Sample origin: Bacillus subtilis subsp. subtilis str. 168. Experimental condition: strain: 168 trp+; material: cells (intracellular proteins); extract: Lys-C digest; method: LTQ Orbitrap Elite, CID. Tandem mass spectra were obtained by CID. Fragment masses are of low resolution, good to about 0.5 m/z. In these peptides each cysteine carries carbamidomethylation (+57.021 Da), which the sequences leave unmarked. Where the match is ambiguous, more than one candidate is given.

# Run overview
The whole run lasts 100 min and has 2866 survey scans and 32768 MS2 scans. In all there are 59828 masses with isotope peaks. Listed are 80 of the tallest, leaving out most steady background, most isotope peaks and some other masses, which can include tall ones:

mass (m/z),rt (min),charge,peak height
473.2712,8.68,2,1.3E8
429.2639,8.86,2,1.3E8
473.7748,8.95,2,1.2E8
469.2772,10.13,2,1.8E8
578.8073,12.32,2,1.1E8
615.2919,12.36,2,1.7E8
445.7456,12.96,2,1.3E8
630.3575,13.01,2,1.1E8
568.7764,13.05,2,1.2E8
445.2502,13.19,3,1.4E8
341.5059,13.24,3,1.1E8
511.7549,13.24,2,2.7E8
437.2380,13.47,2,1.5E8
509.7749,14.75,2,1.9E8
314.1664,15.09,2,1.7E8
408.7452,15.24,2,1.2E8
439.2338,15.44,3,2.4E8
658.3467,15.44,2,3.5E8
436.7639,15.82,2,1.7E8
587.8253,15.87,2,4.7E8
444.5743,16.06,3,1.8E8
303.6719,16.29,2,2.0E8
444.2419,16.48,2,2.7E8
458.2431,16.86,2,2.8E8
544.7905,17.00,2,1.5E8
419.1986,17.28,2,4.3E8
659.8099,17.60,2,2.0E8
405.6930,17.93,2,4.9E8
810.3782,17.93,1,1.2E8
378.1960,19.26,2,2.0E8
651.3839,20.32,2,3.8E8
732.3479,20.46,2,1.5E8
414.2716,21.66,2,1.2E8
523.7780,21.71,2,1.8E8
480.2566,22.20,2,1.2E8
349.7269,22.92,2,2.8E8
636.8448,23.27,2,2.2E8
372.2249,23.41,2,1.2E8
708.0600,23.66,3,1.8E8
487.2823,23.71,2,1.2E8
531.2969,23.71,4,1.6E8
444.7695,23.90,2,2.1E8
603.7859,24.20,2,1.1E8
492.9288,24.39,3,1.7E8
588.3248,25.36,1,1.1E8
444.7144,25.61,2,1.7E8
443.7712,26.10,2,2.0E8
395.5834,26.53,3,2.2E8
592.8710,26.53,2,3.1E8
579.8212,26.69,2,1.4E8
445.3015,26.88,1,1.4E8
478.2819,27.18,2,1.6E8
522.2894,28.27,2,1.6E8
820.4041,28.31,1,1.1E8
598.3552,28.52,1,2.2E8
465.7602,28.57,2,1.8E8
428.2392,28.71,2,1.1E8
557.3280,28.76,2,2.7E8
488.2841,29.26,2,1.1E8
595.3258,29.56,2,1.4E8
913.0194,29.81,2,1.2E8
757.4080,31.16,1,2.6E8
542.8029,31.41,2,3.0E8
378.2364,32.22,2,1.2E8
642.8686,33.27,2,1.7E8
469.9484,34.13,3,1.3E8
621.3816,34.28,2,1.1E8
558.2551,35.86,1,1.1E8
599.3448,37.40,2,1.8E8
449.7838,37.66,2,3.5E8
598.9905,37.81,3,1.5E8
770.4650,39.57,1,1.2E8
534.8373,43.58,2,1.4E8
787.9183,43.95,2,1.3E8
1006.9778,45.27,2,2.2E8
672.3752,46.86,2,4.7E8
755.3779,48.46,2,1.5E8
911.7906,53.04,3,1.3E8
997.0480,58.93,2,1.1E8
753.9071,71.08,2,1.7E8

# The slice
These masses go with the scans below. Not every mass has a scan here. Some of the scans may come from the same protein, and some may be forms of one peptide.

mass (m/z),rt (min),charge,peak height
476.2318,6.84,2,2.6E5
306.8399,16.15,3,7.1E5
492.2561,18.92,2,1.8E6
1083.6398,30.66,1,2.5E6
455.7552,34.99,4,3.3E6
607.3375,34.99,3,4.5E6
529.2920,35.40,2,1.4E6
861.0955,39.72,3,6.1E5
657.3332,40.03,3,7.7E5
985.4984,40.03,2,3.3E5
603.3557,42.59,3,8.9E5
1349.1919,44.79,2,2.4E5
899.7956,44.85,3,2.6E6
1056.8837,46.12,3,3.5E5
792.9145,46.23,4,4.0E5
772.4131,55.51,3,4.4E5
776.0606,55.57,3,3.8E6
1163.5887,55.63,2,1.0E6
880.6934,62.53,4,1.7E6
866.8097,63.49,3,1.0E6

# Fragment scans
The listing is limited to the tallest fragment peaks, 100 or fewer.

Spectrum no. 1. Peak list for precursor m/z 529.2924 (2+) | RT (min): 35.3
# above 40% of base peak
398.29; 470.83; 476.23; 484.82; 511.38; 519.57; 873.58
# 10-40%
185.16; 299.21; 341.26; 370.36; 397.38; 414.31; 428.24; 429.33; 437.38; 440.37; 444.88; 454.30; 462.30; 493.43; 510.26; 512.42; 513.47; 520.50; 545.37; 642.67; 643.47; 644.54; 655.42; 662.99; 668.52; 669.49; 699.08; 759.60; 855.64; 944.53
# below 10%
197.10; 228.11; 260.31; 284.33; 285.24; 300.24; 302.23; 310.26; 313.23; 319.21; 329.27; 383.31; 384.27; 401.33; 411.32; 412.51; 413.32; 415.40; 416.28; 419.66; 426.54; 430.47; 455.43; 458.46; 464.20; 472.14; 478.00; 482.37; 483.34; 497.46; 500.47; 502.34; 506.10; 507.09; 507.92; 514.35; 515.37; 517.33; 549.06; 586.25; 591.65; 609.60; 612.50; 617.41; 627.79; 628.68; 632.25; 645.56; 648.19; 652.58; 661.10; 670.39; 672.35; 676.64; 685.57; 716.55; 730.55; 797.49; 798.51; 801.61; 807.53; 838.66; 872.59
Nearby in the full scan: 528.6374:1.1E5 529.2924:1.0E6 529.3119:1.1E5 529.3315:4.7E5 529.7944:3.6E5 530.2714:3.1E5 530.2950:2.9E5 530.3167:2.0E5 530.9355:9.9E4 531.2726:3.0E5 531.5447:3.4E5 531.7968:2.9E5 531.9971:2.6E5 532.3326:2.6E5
Fragment annotation: 545.37 -> y4 | 644.54 -> y5 +V | 759.60 -> y6 +D | 873.58 -> y7 +N | 437.38 -> y7++ | 944.53 -> y8 +A | 185.16 -> b2 +IA | 299.21 -> b3 +N | 414.31 -> b4 +D | 513.47 -> b5 +V | 669.49 -> b6 +R | 855.64 -> b7 +W | 484.82 -> b8++ +L | 397.38 -> b4-NH3 | 415.40 -> b4 iso1 | 514.35 -> b5 iso1 | 645.56 -> y5 iso1 | 670.39 -> b6 iso1
Ranked matches:
1. IANDVRWLA (99%)
Source protein: Fumarate hydratase class II (fumC, P07343)

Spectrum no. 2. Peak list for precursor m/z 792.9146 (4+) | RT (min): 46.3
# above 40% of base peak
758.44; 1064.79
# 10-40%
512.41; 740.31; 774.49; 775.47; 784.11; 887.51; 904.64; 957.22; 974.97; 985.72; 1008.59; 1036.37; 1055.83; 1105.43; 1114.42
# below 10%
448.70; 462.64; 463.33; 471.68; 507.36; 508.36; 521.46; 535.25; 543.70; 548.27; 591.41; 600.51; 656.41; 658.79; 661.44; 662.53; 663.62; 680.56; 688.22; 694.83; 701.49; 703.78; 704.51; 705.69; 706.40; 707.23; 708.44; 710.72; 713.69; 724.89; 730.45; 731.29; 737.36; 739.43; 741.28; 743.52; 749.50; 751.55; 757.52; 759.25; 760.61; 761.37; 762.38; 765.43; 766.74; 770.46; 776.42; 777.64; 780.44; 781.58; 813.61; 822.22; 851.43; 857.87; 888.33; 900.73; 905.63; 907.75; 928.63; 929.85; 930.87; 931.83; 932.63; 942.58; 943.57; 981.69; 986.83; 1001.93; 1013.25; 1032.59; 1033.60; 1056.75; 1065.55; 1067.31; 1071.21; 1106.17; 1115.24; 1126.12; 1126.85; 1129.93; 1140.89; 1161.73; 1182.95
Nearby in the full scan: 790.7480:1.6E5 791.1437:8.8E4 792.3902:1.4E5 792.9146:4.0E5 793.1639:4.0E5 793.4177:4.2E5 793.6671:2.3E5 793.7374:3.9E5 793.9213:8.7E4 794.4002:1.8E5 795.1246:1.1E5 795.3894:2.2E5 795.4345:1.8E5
Fragment annotation: 706.40 -> y6 | 957.22 -> y17++ | 985.72 -> y18++ +G | 1036.37 -> y19++ +T | 1064.79 -> y20++ +G | 1114.42 -> y21++ +V | 656.41 -> b6 | 770.46 -> b8 +GG | 942.58 -> b10 +TA | 521.46 -> b11++ +V | 707.23 -> y6 iso1 | 943.57 -> b10 iso1
Ranked matches:
1. MRALAIGGTAVGTGINAHPEFGELVSEEITK (99%)
Source protein: Fumarate hydratase class II (fumC, P07343)

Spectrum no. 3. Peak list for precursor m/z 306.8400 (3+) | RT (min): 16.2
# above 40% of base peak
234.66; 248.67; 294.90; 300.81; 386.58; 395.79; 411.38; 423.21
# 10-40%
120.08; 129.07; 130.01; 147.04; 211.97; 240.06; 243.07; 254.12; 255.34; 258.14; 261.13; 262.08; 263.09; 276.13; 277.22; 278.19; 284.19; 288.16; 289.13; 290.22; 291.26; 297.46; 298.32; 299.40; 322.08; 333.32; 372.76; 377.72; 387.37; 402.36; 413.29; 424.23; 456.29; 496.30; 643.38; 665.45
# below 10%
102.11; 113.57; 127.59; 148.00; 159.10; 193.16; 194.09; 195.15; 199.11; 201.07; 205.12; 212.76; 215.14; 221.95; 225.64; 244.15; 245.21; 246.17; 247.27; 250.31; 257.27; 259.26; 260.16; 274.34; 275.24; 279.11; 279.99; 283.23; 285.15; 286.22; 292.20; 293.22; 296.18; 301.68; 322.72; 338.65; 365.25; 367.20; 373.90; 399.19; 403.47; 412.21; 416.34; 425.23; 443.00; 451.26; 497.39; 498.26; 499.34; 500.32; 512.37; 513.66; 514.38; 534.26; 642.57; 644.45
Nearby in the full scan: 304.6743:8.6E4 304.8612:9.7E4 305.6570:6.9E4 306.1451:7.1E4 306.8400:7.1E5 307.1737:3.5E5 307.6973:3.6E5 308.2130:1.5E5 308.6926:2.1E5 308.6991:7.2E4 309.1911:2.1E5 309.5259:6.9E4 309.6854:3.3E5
Fragment annotation: 147.04 -> y1 +K | 423.21 -> y3 +EF | 665.45 -> y5 +EI | 333.32 -> y5++ | 411.38 -> y6++ +R | 254.12 -> b2 +PR | 127.59 -> b2++ | 496.30 -> b4 +EI | 248.67 -> b4++ | 386.58 -> b6++ +EF | 129.07 -> y1-H2O | 276.13 -> y2-H2O | 300.81 -> prec-H2O+++ | 120.08 -> F immonium | 424.23 -> y3 iso1 | 497.39 -> b4 iso1
Ranked matches:
1. PREIEFK (60%)
2. PREIFEK (30%)
Source protein: Acetyl-coenzyme A synthetase (acsA, P39062), if the peptide is right

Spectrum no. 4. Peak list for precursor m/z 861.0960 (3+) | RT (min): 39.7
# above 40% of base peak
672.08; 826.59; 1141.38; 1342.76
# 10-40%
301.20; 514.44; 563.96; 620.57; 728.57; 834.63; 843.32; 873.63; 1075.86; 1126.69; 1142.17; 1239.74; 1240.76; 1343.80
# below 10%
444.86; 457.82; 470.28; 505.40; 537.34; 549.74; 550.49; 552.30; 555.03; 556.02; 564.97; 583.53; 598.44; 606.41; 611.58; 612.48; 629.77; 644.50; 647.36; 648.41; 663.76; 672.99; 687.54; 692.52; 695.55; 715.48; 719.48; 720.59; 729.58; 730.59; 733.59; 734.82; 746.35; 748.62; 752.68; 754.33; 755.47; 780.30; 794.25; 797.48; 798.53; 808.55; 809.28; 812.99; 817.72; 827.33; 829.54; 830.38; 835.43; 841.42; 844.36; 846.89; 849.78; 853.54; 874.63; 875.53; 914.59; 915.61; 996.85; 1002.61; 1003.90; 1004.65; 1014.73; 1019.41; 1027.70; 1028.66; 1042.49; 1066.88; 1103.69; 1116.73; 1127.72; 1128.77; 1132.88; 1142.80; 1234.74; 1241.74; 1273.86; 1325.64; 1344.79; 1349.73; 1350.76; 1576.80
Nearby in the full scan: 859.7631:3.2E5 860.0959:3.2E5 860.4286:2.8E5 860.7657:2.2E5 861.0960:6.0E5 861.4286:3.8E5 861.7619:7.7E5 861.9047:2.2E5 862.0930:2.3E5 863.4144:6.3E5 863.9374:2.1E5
Fragment annotation: 301.20 -> y3 +PGK | 719.48 -> y7 | 873.63 -> y9 +PG | 1002.61 -> y10 +E | 1116.73 -> y11 +N | 1342.76 -> y13 +PE | 672.08 -> y13++ | 834.63 -> y16++ +IVI | 914.59 -> b9 | 1027.70 -> b10 +I | 514.44 -> b10++ | 1126.69 -> b11 +V | 563.96 -> b11++ | 1239.74 -> b12 +I | 620.57 -> b12++ | 733.59 -> b14++ +PE | 1075.86 -> b21++ | 1141.38 -> b22++ +M | 1132.88 -> b22-NH3++ | 728.57 -> y14++ or b7 | 720.59 -> y7 iso1 | 874.63 -> y9 iso1 | 915.61 -> b9 iso1 | 1127.72 -> b11 iso1 | 1240.76 -> b12 iso1 | 1343.80 -> y13 iso1
Ranked matches:
1. SGPRCGIGEIVIPENEPGSSIMPGK (99%)
Source protein: Fumarate hydratase class II (fumC, P07343)

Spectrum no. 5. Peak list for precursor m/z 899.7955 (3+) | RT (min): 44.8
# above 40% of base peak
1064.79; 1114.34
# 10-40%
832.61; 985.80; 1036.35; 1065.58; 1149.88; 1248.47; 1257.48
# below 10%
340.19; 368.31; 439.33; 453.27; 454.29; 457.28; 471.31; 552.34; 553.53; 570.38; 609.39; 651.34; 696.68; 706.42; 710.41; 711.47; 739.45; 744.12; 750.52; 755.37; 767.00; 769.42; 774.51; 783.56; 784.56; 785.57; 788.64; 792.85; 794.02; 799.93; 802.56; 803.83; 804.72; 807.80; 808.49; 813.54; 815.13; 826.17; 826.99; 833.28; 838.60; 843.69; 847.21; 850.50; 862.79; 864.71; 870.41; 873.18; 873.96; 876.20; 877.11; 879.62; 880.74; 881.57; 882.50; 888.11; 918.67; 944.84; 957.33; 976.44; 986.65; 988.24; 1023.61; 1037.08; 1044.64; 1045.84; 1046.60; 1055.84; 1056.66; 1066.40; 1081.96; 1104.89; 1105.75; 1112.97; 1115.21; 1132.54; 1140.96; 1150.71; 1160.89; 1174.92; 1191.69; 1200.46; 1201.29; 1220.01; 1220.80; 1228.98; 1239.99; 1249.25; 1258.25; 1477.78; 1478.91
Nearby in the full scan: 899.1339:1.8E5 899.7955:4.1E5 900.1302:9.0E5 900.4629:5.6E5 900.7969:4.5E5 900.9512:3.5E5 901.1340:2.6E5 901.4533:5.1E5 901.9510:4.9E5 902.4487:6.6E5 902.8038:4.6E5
Against scan 2, the neutral mass is about 471.26 Da lighter. Shared peaks include that scan's y17++, y18++, y19++, y20++ and y21++. Shifted by that mass: scan 2's b10 to 471.31 (b6 here).
Fragment annotation: 1477.78 -> y13 | 739.45 -> y13++ | 957.33 -> y17++ | 985.80 -> y18++ +G | 1036.35 -> y19++ +T | 1064.79 -> y20++ +G | 1114.34 -> y21++ +V | 1149.88 -> y22++ +A | 1257.48 -> y25++ +GGT | 838.60 -> y25+++ | 471.31 -> b6 | 570.38 -> b7 +V | 826.17 -> b18++ | 832.61 -> y25-H2O+++ | 453.27 -> b6-H2O | 552.34 -> b7-H2O | 1248.47 -> y25-H2O++ or y25-NH3++ | 553.53 -> b7-H2O iso1 | 1478.91 -> y13 iso1
Ranked matches:
1. AIGGTAVGTGINAHPEFGELVSEEITK (99%)
Source protein: Fumarate hydratase class II (fumC, P07343)

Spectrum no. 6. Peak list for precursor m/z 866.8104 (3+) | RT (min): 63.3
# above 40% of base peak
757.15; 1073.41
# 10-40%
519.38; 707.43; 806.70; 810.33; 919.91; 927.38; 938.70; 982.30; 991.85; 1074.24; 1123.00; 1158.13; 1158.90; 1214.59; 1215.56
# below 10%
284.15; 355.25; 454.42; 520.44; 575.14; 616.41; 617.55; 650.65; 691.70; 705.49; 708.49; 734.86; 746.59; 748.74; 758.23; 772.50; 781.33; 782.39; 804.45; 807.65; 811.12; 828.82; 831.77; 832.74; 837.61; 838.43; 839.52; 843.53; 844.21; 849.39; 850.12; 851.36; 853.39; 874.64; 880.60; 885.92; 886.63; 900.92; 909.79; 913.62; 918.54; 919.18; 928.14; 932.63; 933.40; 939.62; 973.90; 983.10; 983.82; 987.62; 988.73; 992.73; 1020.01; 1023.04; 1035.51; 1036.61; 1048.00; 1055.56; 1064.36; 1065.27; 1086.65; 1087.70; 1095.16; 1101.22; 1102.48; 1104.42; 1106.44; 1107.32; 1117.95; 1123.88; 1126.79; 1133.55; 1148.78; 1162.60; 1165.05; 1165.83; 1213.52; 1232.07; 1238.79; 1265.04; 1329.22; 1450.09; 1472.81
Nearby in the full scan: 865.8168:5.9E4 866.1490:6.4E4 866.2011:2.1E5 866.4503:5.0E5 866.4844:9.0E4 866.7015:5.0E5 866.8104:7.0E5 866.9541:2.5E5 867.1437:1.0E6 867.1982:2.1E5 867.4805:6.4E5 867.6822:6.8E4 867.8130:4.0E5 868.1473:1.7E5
Fragment annotation: 757.15 -> y13++ | 806.70 -> y14++ +V | 927.38 -> y16++ +QL | 991.85 -> y17++ +E | 1073.41 -> y18++ +Y | 1123.00 -> y19++ +V | 1158.13 -> y20++ +A | 810.33 -> y21+++ +L | 284.15 -> b3 +AVL | 355.25 -> b4 +A | 454.42 -> b5 +V | 617.55 -> b6 +Y | 746.59 -> b7 +E | 874.64 -> b8 +Q | 987.62 -> b9 +L | 1086.65 -> b10 +V | 1214.59 -> y21++ or y10-NH3 | 988.73 -> b9 iso1 | 1087.70 -> b10 iso1
Ranked matches:
1. AVLAVYEQLVPALDQLRNTLDEK (99%)
Source protein: Fumarate hydratase class II (fumC, P07343)

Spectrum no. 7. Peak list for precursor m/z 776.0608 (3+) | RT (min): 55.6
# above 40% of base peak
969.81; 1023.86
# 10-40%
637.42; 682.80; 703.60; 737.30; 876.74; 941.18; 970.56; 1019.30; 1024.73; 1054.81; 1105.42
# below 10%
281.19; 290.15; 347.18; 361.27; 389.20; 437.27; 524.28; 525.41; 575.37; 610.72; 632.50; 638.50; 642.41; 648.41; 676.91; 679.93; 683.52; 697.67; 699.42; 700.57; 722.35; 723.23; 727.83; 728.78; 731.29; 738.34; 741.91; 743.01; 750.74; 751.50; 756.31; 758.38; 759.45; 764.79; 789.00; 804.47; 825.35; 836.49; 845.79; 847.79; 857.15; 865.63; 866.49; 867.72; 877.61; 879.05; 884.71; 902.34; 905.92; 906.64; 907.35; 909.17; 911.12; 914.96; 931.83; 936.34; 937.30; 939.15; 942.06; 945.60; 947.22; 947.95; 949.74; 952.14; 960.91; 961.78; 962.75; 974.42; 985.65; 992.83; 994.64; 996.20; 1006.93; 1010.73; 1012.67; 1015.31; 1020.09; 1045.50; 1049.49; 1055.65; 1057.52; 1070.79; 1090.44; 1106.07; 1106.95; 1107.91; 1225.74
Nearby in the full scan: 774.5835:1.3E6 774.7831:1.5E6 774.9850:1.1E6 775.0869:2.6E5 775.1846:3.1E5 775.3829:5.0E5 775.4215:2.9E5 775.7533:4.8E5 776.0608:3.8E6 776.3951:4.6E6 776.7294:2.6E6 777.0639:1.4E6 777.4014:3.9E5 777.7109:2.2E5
Fragment annotation: 281.19 -> y2 +YV | 437.27 -> y3 +R | 524.28 -> y4 +S | 637.42 -> y5 +I | 865.63 -> y7 +DI | 876.74 -> y15++ | 941.18 -> y16++ +E | 969.81 -> y17++ +G | 1019.30 -> y18++ +V | 1054.81 -> y19++ +A | 703.60 -> y19+++ | 290.15 -> b3 +FAA | 389.20 -> b4 +V | 575.37 -> b6 +GE | 845.79 -> b16++ | 1023.86 -> b19++ +ISR | 1105.42 -> b20++ +Y | 737.30 -> b20+++ | 676.91 -> b19-H2O+++ | 682.80 -> y11++ or b19+++ | 960.91 -> y17-H2O++ or y17-NH3++ | 525.41 -> y4 iso1 | 638.50 -> y5 iso1
Ranked matches:
1. FAAVGEGTNDTRLEDIISRYV (99%)
Source protein: Stress response protein SCP2 (yceC, P81100)

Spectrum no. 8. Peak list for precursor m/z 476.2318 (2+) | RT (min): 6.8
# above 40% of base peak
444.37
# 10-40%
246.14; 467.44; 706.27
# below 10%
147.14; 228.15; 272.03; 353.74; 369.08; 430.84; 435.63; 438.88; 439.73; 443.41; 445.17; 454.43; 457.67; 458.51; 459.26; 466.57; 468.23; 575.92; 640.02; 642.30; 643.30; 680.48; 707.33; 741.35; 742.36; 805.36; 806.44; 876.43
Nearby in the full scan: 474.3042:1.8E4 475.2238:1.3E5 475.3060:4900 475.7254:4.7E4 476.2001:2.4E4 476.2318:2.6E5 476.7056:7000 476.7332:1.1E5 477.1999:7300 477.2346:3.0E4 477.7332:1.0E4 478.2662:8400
Fragment annotation: 147.14 -> y1 +K | 246.14 -> y2 +V | 706.27 -> b6 | 805.36 -> b7 +V | 467.44 -> prec-H2O++ | 707.33 -> b6 iso1 | 806.44 -> b7 iso1
Ranked matches:
1. RDTM(ox)GEVK (55%)
2. something else (45%)
Source protein: Fumarate hydratase class II (fumC, P07343), if the peptide is right

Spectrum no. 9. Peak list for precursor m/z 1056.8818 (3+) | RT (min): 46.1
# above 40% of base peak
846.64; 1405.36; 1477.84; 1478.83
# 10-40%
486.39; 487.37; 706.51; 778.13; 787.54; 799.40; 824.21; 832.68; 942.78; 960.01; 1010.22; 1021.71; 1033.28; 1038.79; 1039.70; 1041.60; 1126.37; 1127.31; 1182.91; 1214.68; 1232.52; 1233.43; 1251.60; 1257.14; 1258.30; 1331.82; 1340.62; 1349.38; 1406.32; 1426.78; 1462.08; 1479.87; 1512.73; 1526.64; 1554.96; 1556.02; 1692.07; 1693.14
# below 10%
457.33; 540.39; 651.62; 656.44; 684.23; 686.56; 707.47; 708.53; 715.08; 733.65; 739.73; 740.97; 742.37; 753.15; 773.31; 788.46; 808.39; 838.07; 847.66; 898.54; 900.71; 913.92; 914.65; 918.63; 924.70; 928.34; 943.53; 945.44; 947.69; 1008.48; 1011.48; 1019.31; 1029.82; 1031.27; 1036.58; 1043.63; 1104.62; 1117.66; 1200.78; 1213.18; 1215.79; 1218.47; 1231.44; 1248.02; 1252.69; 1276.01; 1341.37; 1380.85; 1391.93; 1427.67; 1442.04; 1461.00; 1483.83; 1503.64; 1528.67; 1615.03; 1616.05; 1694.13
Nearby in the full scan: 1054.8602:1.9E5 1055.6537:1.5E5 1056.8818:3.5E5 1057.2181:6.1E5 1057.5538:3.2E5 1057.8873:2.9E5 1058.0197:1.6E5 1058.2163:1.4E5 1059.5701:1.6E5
The same neutral mass as scan 2, in a different charge state and at about the same time. Shared peaks include scan 2's b6, b10 and y6.
Fragment annotation: 706.51 -> y6 | 918.63 -> y8 +LV | 1104.62 -> y10 +GE | 1251.60 -> y11 +F | 1380.85 -> y12 +E | 1477.84 -> y13 +P | 1615.03 -> y14 +H | 1257.14 -> y25++ | 1349.38 -> y27++ +AI | 656.44 -> b6 | 942.78 -> b10 | 1041.60 -> b11 +V | 1483.83 -> b16 | 1554.96 -> b17 +A | 778.13 -> b17++ | 1692.07 -> b18 +H | 846.64 -> b18++ | 1033.28 -> b21++ +PEF | 1126.37 -> b23++ +GE | 1182.91 -> b24++ +L | 1232.52 -> b25++ +V | 1276.01 -> b26++ +S | 787.54 -> y7-H2O | 832.68 -> y25-H2O+++ | 924.70 -> b10-H2O | 914.65 -> a10 | 1340.62 -> b27++ or y27-H2O++ | 707.47 -> y6 iso1 | 1252.69 -> y11 iso1 | 1478.83 -> y13 iso1 | 1616.05 -> y14 iso1 | 1693.14 -> b18 iso1
Ranked matches:
1. MRALAIGGTAVGTGINAHPEFGELVSEEITK (99%)
Source protein: Fumarate hydratase class II (fumC, P07343)

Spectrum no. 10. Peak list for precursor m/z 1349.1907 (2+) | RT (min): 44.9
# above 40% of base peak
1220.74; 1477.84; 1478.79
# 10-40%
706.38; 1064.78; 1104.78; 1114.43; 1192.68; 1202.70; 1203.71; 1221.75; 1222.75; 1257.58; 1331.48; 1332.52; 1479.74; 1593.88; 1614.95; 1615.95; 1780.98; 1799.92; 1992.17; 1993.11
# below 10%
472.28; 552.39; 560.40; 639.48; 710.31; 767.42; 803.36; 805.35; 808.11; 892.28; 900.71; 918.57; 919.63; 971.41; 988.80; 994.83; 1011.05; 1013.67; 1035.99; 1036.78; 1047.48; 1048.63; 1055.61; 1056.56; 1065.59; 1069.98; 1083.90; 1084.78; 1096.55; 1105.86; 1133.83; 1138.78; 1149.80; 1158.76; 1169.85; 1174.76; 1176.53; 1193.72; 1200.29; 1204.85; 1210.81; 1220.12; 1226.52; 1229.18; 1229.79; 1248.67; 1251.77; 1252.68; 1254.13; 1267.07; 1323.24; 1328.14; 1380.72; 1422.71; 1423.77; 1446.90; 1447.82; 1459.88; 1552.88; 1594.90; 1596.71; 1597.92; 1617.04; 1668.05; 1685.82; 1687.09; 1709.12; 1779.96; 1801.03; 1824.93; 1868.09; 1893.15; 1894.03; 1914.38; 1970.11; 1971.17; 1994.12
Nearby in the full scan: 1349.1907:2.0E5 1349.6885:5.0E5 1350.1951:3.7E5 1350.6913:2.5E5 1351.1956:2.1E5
Same neutral mass as scan 5, at another charge and at about the same time. The peaks in common include that scan's y13, y20++, y21++, y22++ and y25++.
Fragment annotation: 706.38 -> y6 | 805.35 -> y7 +V | 918.57 -> y8 +L | 1047.48 -> y9 +E | 1104.78 -> y10 +G | 1251.77 -> y11 +F | 1380.72 -> y12 +E | 1477.84 -> y13 +P | 1614.95 -> y14 +H | 808.11 -> y14++ | 1685.82 -> y15 +A | 1799.92 -> y16 +N | 1970.11 -> y18 +GI | 1064.78 -> y20++ +GT | 1114.43 -> y21++ +V | 1149.80 -> y22++ +A | 1200.29 -> y23++ +T | 1257.58 -> y25++ +GG | 1220.74 -> b14 | 1446.90 -> b16 +PE | 1593.88 -> b17 +F | 1779.96 -> b19 +GE | 1893.15 -> b20 +L | 1992.17 -> b21 +V | 472.28 -> y4-H2O | 1459.88 -> y13-H2O | 1668.05 -> y15-H2O | 552.39 -> b7-H2O | 767.42 -> b10-H2O | 1202.70 -> b14-H2O | 1192.68 -> a14 | 1048.63 -> y9 iso1 | 1105.86 -> y10 iso1 | 1221.75 -> b14 iso1 | 1252.68 -> y11 iso1 | 1447.82 -> b16 iso1 | 1478.79 -> y13 iso1 | 1594.90 -> b17 iso1 | 1615.95 -> y14 iso1 | 1801.03 -> y16 iso1 | 1894.03 -> b20 iso1 | 1971.17 -> y18 iso1 | 1993.11 -> b21 iso1
Ranked matches:
1. AIGGTAVGTGINAHPEFGELVSEEITK (99%)
Source protein: Fumarate hydratase class II (fumC, P07343)

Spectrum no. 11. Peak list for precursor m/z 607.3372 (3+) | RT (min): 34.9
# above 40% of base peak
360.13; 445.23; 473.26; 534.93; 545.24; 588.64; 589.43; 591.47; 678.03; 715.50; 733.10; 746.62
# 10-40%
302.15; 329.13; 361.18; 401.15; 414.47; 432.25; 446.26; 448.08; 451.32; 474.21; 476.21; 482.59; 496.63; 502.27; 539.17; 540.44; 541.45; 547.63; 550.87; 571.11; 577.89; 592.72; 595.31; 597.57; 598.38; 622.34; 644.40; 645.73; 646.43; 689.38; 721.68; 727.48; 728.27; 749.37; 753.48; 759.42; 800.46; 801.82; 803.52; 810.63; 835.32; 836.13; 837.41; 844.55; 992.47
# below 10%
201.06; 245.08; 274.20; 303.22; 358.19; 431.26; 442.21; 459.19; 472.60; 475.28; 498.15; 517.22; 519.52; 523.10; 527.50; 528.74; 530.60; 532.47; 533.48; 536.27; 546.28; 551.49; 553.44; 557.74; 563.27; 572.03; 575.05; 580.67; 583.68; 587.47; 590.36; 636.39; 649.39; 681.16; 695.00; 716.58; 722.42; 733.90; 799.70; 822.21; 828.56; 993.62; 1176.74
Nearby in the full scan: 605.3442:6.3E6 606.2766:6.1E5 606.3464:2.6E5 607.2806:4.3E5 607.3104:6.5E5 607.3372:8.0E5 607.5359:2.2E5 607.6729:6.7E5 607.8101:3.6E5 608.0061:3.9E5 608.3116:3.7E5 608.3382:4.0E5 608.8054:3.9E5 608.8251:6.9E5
Fragment annotation: 545.24 -> y4 | 644.40 -> y5 +V | 715.50 -> y6 +A | 828.56 -> y7 +L | 536.27 -> y9++ +NE | 592.72 -> y10++ +I | 649.39 -> y11++ +I | 678.03 -> y12++ +G | 746.62 -> y13++ +H | 498.15 -> y13+++ | 810.63 -> y14++ +Q | 201.06 -> b2 +AE | 329.13 -> b3 +Q | 523.10 -> b5 +HG | 636.39 -> b6 +I | 749.37 -> b7 +I | 992.47 -> b9 +NE | 496.63 -> b9++ | 553.44 -> b10++ +L | 1176.74 -> b11 +A | 588.64 -> b11++ | 695.00 -> b13++ +VL | 759.42 -> b14++ +E | 837.41 -> b15++ +R | 432.25 -> y3 or b8++ | 546.28 -> y4 iso1 | 716.58 -> y6 iso1 | 993.62 -> b9 iso1
Ranked matches:
1. AEQHGIINELAVLERK (99%)
Source protein: Uncharacterized protein YfhH (yfhH, O31576)

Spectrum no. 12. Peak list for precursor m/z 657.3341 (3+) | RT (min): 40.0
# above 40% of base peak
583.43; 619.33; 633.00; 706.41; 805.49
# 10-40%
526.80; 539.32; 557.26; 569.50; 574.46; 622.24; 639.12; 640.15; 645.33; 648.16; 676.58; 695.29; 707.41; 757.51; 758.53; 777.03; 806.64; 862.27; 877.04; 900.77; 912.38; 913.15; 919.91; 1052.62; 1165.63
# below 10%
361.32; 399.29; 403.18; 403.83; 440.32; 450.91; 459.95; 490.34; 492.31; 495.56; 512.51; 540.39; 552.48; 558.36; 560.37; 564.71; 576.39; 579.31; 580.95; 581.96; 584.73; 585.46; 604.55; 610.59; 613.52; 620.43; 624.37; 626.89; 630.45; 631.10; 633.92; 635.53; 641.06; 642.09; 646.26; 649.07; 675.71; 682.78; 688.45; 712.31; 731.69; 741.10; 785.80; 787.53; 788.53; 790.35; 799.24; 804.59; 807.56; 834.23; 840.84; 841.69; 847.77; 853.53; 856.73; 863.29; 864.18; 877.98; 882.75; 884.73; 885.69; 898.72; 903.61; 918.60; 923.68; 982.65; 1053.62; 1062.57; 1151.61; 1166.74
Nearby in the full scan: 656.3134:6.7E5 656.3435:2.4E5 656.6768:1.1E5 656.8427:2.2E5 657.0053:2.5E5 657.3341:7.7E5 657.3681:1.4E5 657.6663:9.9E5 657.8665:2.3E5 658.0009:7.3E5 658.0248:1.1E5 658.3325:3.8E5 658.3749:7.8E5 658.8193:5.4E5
Compared with scan 10, this peptide measures about 727.39 Da lighter. Recurring here: scan 10's y6, y7 and y8. Shifted by that mass: scan 10's b19 to 1052.62 (b10 here), b20 to 1165.63 (b11 here).
Fragment annotation: 361.32 -> y3 +ITK | 490.34 -> y4 +E | 619.33 -> y5 +E | 706.41 -> y6 +S | 805.49 -> y7 +V | 918.60 -> y8 +L | 539.32 -> y14+++ | 900.77 -> y16++ +NA | 1052.62 -> b10 | 526.80 -> b10++ | 1165.63 -> b11 +L | 583.43 -> b11++ | 633.00 -> b12++ +V | 676.58 -> b13++ +S | 862.27 -> b16++ +EEI | 912.38 -> b17++ +T | 574.46 -> b11-H2O++ | 620.43 -> y5 iso1 | 707.41 -> y6 iso1 | 806.64 -> y7 iso1 | 1053.62 -> b10 iso1 | 1166.74 -> b11 iso1
Ranked matches:
1. GINAHPEFGELVSEEITK (99%)
Source protein: Fumarate hydratase class II (fumC, P07343)

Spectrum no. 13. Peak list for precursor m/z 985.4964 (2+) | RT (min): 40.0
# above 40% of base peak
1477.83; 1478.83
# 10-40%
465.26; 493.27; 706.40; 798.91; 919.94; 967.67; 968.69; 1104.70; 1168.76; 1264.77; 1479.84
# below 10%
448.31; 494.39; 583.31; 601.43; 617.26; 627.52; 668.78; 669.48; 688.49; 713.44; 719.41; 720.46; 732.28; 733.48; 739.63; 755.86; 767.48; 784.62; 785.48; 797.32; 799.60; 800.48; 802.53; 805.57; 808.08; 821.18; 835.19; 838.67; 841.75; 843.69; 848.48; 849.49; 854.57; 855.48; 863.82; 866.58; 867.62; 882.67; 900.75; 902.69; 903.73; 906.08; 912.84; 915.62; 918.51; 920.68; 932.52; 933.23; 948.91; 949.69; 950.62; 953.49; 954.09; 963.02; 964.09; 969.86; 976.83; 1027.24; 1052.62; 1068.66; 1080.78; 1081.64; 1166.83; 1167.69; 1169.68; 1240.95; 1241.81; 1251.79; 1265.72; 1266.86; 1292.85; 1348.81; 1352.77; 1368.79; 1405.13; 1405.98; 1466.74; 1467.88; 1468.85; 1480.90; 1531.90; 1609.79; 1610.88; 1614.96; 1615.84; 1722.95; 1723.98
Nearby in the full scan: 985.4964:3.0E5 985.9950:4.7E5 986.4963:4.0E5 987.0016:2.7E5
The same neutral mass as scan 12, in a different charge state and at about the same time. The peaks in common include scan 12's b10, y6, y7, y8 and y16++.
Fragment annotation: 706.40 -> y6 | 805.57 -> y7 +V | 918.51 -> y8 +L | 1104.70 -> y10 +GE | 1251.79 -> y11 +F | 1477.83 -> y13 +PE | 1614.96 -> y14 +H | 808.08 -> y14++ | 900.75 -> y16++ +NA | 493.27 -> b5 | 719.41 -> b7 +PE | 866.58 -> b8 +F | 1052.62 -> b10 +GE | 1264.77 -> b12 +LV | 1609.79 -> b15 +SEE | 1722.95 -> b16 +I | 601.43 -> y5-H2O | 688.49 -> y6-H2O | 848.48 -> b8-H2O | 465.26 -> a5 | 494.39 -> b5 iso1 | 1265.72 -> b12 iso1 | 1478.83 -> y13 iso1 | 1615.84 -> y14 iso1 | 1723.98 -> b16 iso1
Ranked matches:
1. GINAHPEFGELVSEEITK (99%)
Source protein: Fumarate hydratase class II (fumC, P07343)

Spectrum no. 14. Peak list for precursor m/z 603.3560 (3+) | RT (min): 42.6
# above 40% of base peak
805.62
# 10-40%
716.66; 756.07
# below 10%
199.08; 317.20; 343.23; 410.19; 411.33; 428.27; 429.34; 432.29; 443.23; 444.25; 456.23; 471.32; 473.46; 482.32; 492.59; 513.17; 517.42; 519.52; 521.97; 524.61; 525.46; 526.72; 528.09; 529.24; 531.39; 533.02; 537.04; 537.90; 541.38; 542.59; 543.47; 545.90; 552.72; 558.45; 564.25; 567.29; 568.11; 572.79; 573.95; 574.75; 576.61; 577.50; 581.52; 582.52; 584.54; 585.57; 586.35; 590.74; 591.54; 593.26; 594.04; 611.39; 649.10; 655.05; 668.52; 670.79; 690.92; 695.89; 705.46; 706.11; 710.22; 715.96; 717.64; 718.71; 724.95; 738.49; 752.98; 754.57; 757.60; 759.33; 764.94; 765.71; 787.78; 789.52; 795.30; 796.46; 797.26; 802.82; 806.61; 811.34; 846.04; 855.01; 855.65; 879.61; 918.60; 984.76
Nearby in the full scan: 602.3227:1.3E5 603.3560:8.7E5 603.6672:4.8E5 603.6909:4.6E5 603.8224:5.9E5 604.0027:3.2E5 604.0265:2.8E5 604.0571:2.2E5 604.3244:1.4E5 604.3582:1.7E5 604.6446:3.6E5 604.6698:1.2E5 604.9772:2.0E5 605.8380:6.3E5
Fragment annotation: 655.05 -> y11++ | 705.46 -> y12++ +T | 756.07 -> y13++ +T | 805.62 -> y14++ +V | 855.01 -> y15++ +V | 199.08 -> b2 +VV | 343.23 -> y3-H2O
Ranked matches:
1. VVVTTPELLERIPVDK (90%)
Source protein: Acetyl-coenzyme A synthetase (acsA, P39062)

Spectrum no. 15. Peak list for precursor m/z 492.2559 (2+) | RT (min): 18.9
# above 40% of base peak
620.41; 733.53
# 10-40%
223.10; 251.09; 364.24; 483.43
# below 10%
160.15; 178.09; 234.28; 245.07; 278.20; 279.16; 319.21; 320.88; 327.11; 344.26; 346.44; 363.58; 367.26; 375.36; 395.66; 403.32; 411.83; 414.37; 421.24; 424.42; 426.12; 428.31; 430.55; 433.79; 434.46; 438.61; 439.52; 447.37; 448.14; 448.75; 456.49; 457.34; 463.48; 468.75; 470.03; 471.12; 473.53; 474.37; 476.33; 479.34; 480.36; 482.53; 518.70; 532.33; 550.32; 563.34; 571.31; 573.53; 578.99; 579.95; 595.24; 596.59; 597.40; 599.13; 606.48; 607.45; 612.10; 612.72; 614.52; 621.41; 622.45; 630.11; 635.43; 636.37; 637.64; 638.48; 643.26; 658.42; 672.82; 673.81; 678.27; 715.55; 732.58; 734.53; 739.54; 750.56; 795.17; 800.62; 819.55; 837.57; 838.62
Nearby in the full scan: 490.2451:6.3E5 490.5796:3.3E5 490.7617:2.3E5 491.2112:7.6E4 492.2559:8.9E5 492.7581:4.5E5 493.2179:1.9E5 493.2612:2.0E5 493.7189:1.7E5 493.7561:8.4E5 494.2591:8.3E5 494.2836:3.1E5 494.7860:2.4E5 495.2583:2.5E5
Fragment annotation: nothing assigned
Ranked matches: unidentified

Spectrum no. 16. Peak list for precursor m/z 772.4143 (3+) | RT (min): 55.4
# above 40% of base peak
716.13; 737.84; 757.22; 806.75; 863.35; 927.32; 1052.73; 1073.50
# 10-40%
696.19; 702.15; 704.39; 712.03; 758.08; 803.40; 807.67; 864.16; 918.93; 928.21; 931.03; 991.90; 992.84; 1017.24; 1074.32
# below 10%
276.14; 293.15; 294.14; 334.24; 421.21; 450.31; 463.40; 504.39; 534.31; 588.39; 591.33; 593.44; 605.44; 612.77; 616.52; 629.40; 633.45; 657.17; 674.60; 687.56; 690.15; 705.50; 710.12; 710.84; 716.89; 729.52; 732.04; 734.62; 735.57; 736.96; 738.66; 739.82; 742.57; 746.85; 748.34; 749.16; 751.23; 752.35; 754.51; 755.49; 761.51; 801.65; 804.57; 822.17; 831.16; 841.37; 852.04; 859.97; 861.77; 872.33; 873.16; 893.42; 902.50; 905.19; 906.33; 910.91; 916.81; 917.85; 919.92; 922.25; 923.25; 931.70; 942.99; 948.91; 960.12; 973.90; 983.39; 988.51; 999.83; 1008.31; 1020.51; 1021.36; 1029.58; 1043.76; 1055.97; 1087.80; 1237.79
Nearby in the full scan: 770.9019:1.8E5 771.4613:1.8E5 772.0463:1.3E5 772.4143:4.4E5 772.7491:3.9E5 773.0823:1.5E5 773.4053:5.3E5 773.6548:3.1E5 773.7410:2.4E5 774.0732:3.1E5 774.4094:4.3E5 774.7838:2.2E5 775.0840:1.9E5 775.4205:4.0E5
Compared with scan 6, this peptide measures about 283.19 Da lighter. Shared peaks include scan 6's y13++, y14++, y16++, y17++ and y18++. Moved by the same mass, divided by the ion's charge: scan 6's b6 to 334.24 (b3 here), b9 to 704.39 (b6 here), b10 to 803.40 (b7 here), y21+++ to 716.13 (y18+++ here).
Fragment annotation: 276.14 -> y2 +EK | 504.39 -> y4 +LD | 605.44 -> y5 +T | 988.51 -> y8 +LRN | 757.22 -> y13++ | 806.75 -> y14++ +V | 863.35 -> y15++ +L | 927.32 -> y16++ +Q | 991.90 -> y17++ +E | 1073.50 -> y18++ +Y | 716.13 -> y18+++ | 334.24 -> b3 +AVY | 704.39 -> b6 +EQL | 803.40 -> b7 +V | 712.03 -> b13-H2O++ | 705.50 -> b6 iso1 | 804.57 -> b7 iso1
Ranked matches:
1. AVYEQLVPALDQLRNTLDEK (99%)
Source protein: Fumarate hydratase class II (fumC, P07343)

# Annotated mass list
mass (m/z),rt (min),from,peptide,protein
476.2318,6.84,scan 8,RDTM(ox)GEVK (uncertain),"fumC, if the peptide is right"
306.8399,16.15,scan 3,PREIEFK (uncertain),"acsA, if the peptide is right"
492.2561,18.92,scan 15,unknown,-
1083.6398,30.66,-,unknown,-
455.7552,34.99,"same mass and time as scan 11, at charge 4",AEQHGIINELAVLERK,yfhH
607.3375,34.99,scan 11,AEQHGIINELAVLERK,yfhH
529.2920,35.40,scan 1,IANDVRWLA,fumC
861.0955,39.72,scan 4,SGPRCGIGEIVIPENEPGSSIMPGK,fumC
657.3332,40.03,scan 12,GINAHPEFGELVSEEITK,fumC
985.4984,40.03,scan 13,GINAHPEFGELVSEEITK,fumC
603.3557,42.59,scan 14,VVVTTPELLERIPVDK,acsA
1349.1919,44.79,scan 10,AIGGTAVGTGINAHPEFGELVSEEITK,fumC
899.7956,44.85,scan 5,AIGGTAVGTGINAHPEFGELVSEEITK,fumC
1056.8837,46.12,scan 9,MRALAIGGTAVGTGINAHPEFGELVSEEITK,fumC
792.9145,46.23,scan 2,MRALAIGGTAVGTGINAHPEFGELVSEEITK,fumC
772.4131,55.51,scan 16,AVYEQLVPALDQLRNTLDEK,fumC
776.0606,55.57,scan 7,FAAVGEGTNDTRLEDIISRYV,yceC
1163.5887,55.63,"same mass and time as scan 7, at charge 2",FAAVGEGTNDTRLEDIISRYV,yceC
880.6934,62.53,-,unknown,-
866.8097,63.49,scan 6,AVLAVYEQLVPALDQLRNTLDEK,fumC

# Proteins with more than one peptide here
- Scans 1, 2, 4, 5, 6, 9, 10, 12, 13 and 16: 7 peptides of Fumarate hydratase class II (fumC, P07343). These scans cover residues 150-172, 220-250 and 289-322 of its 462 residues. Scan 8 may belong here too.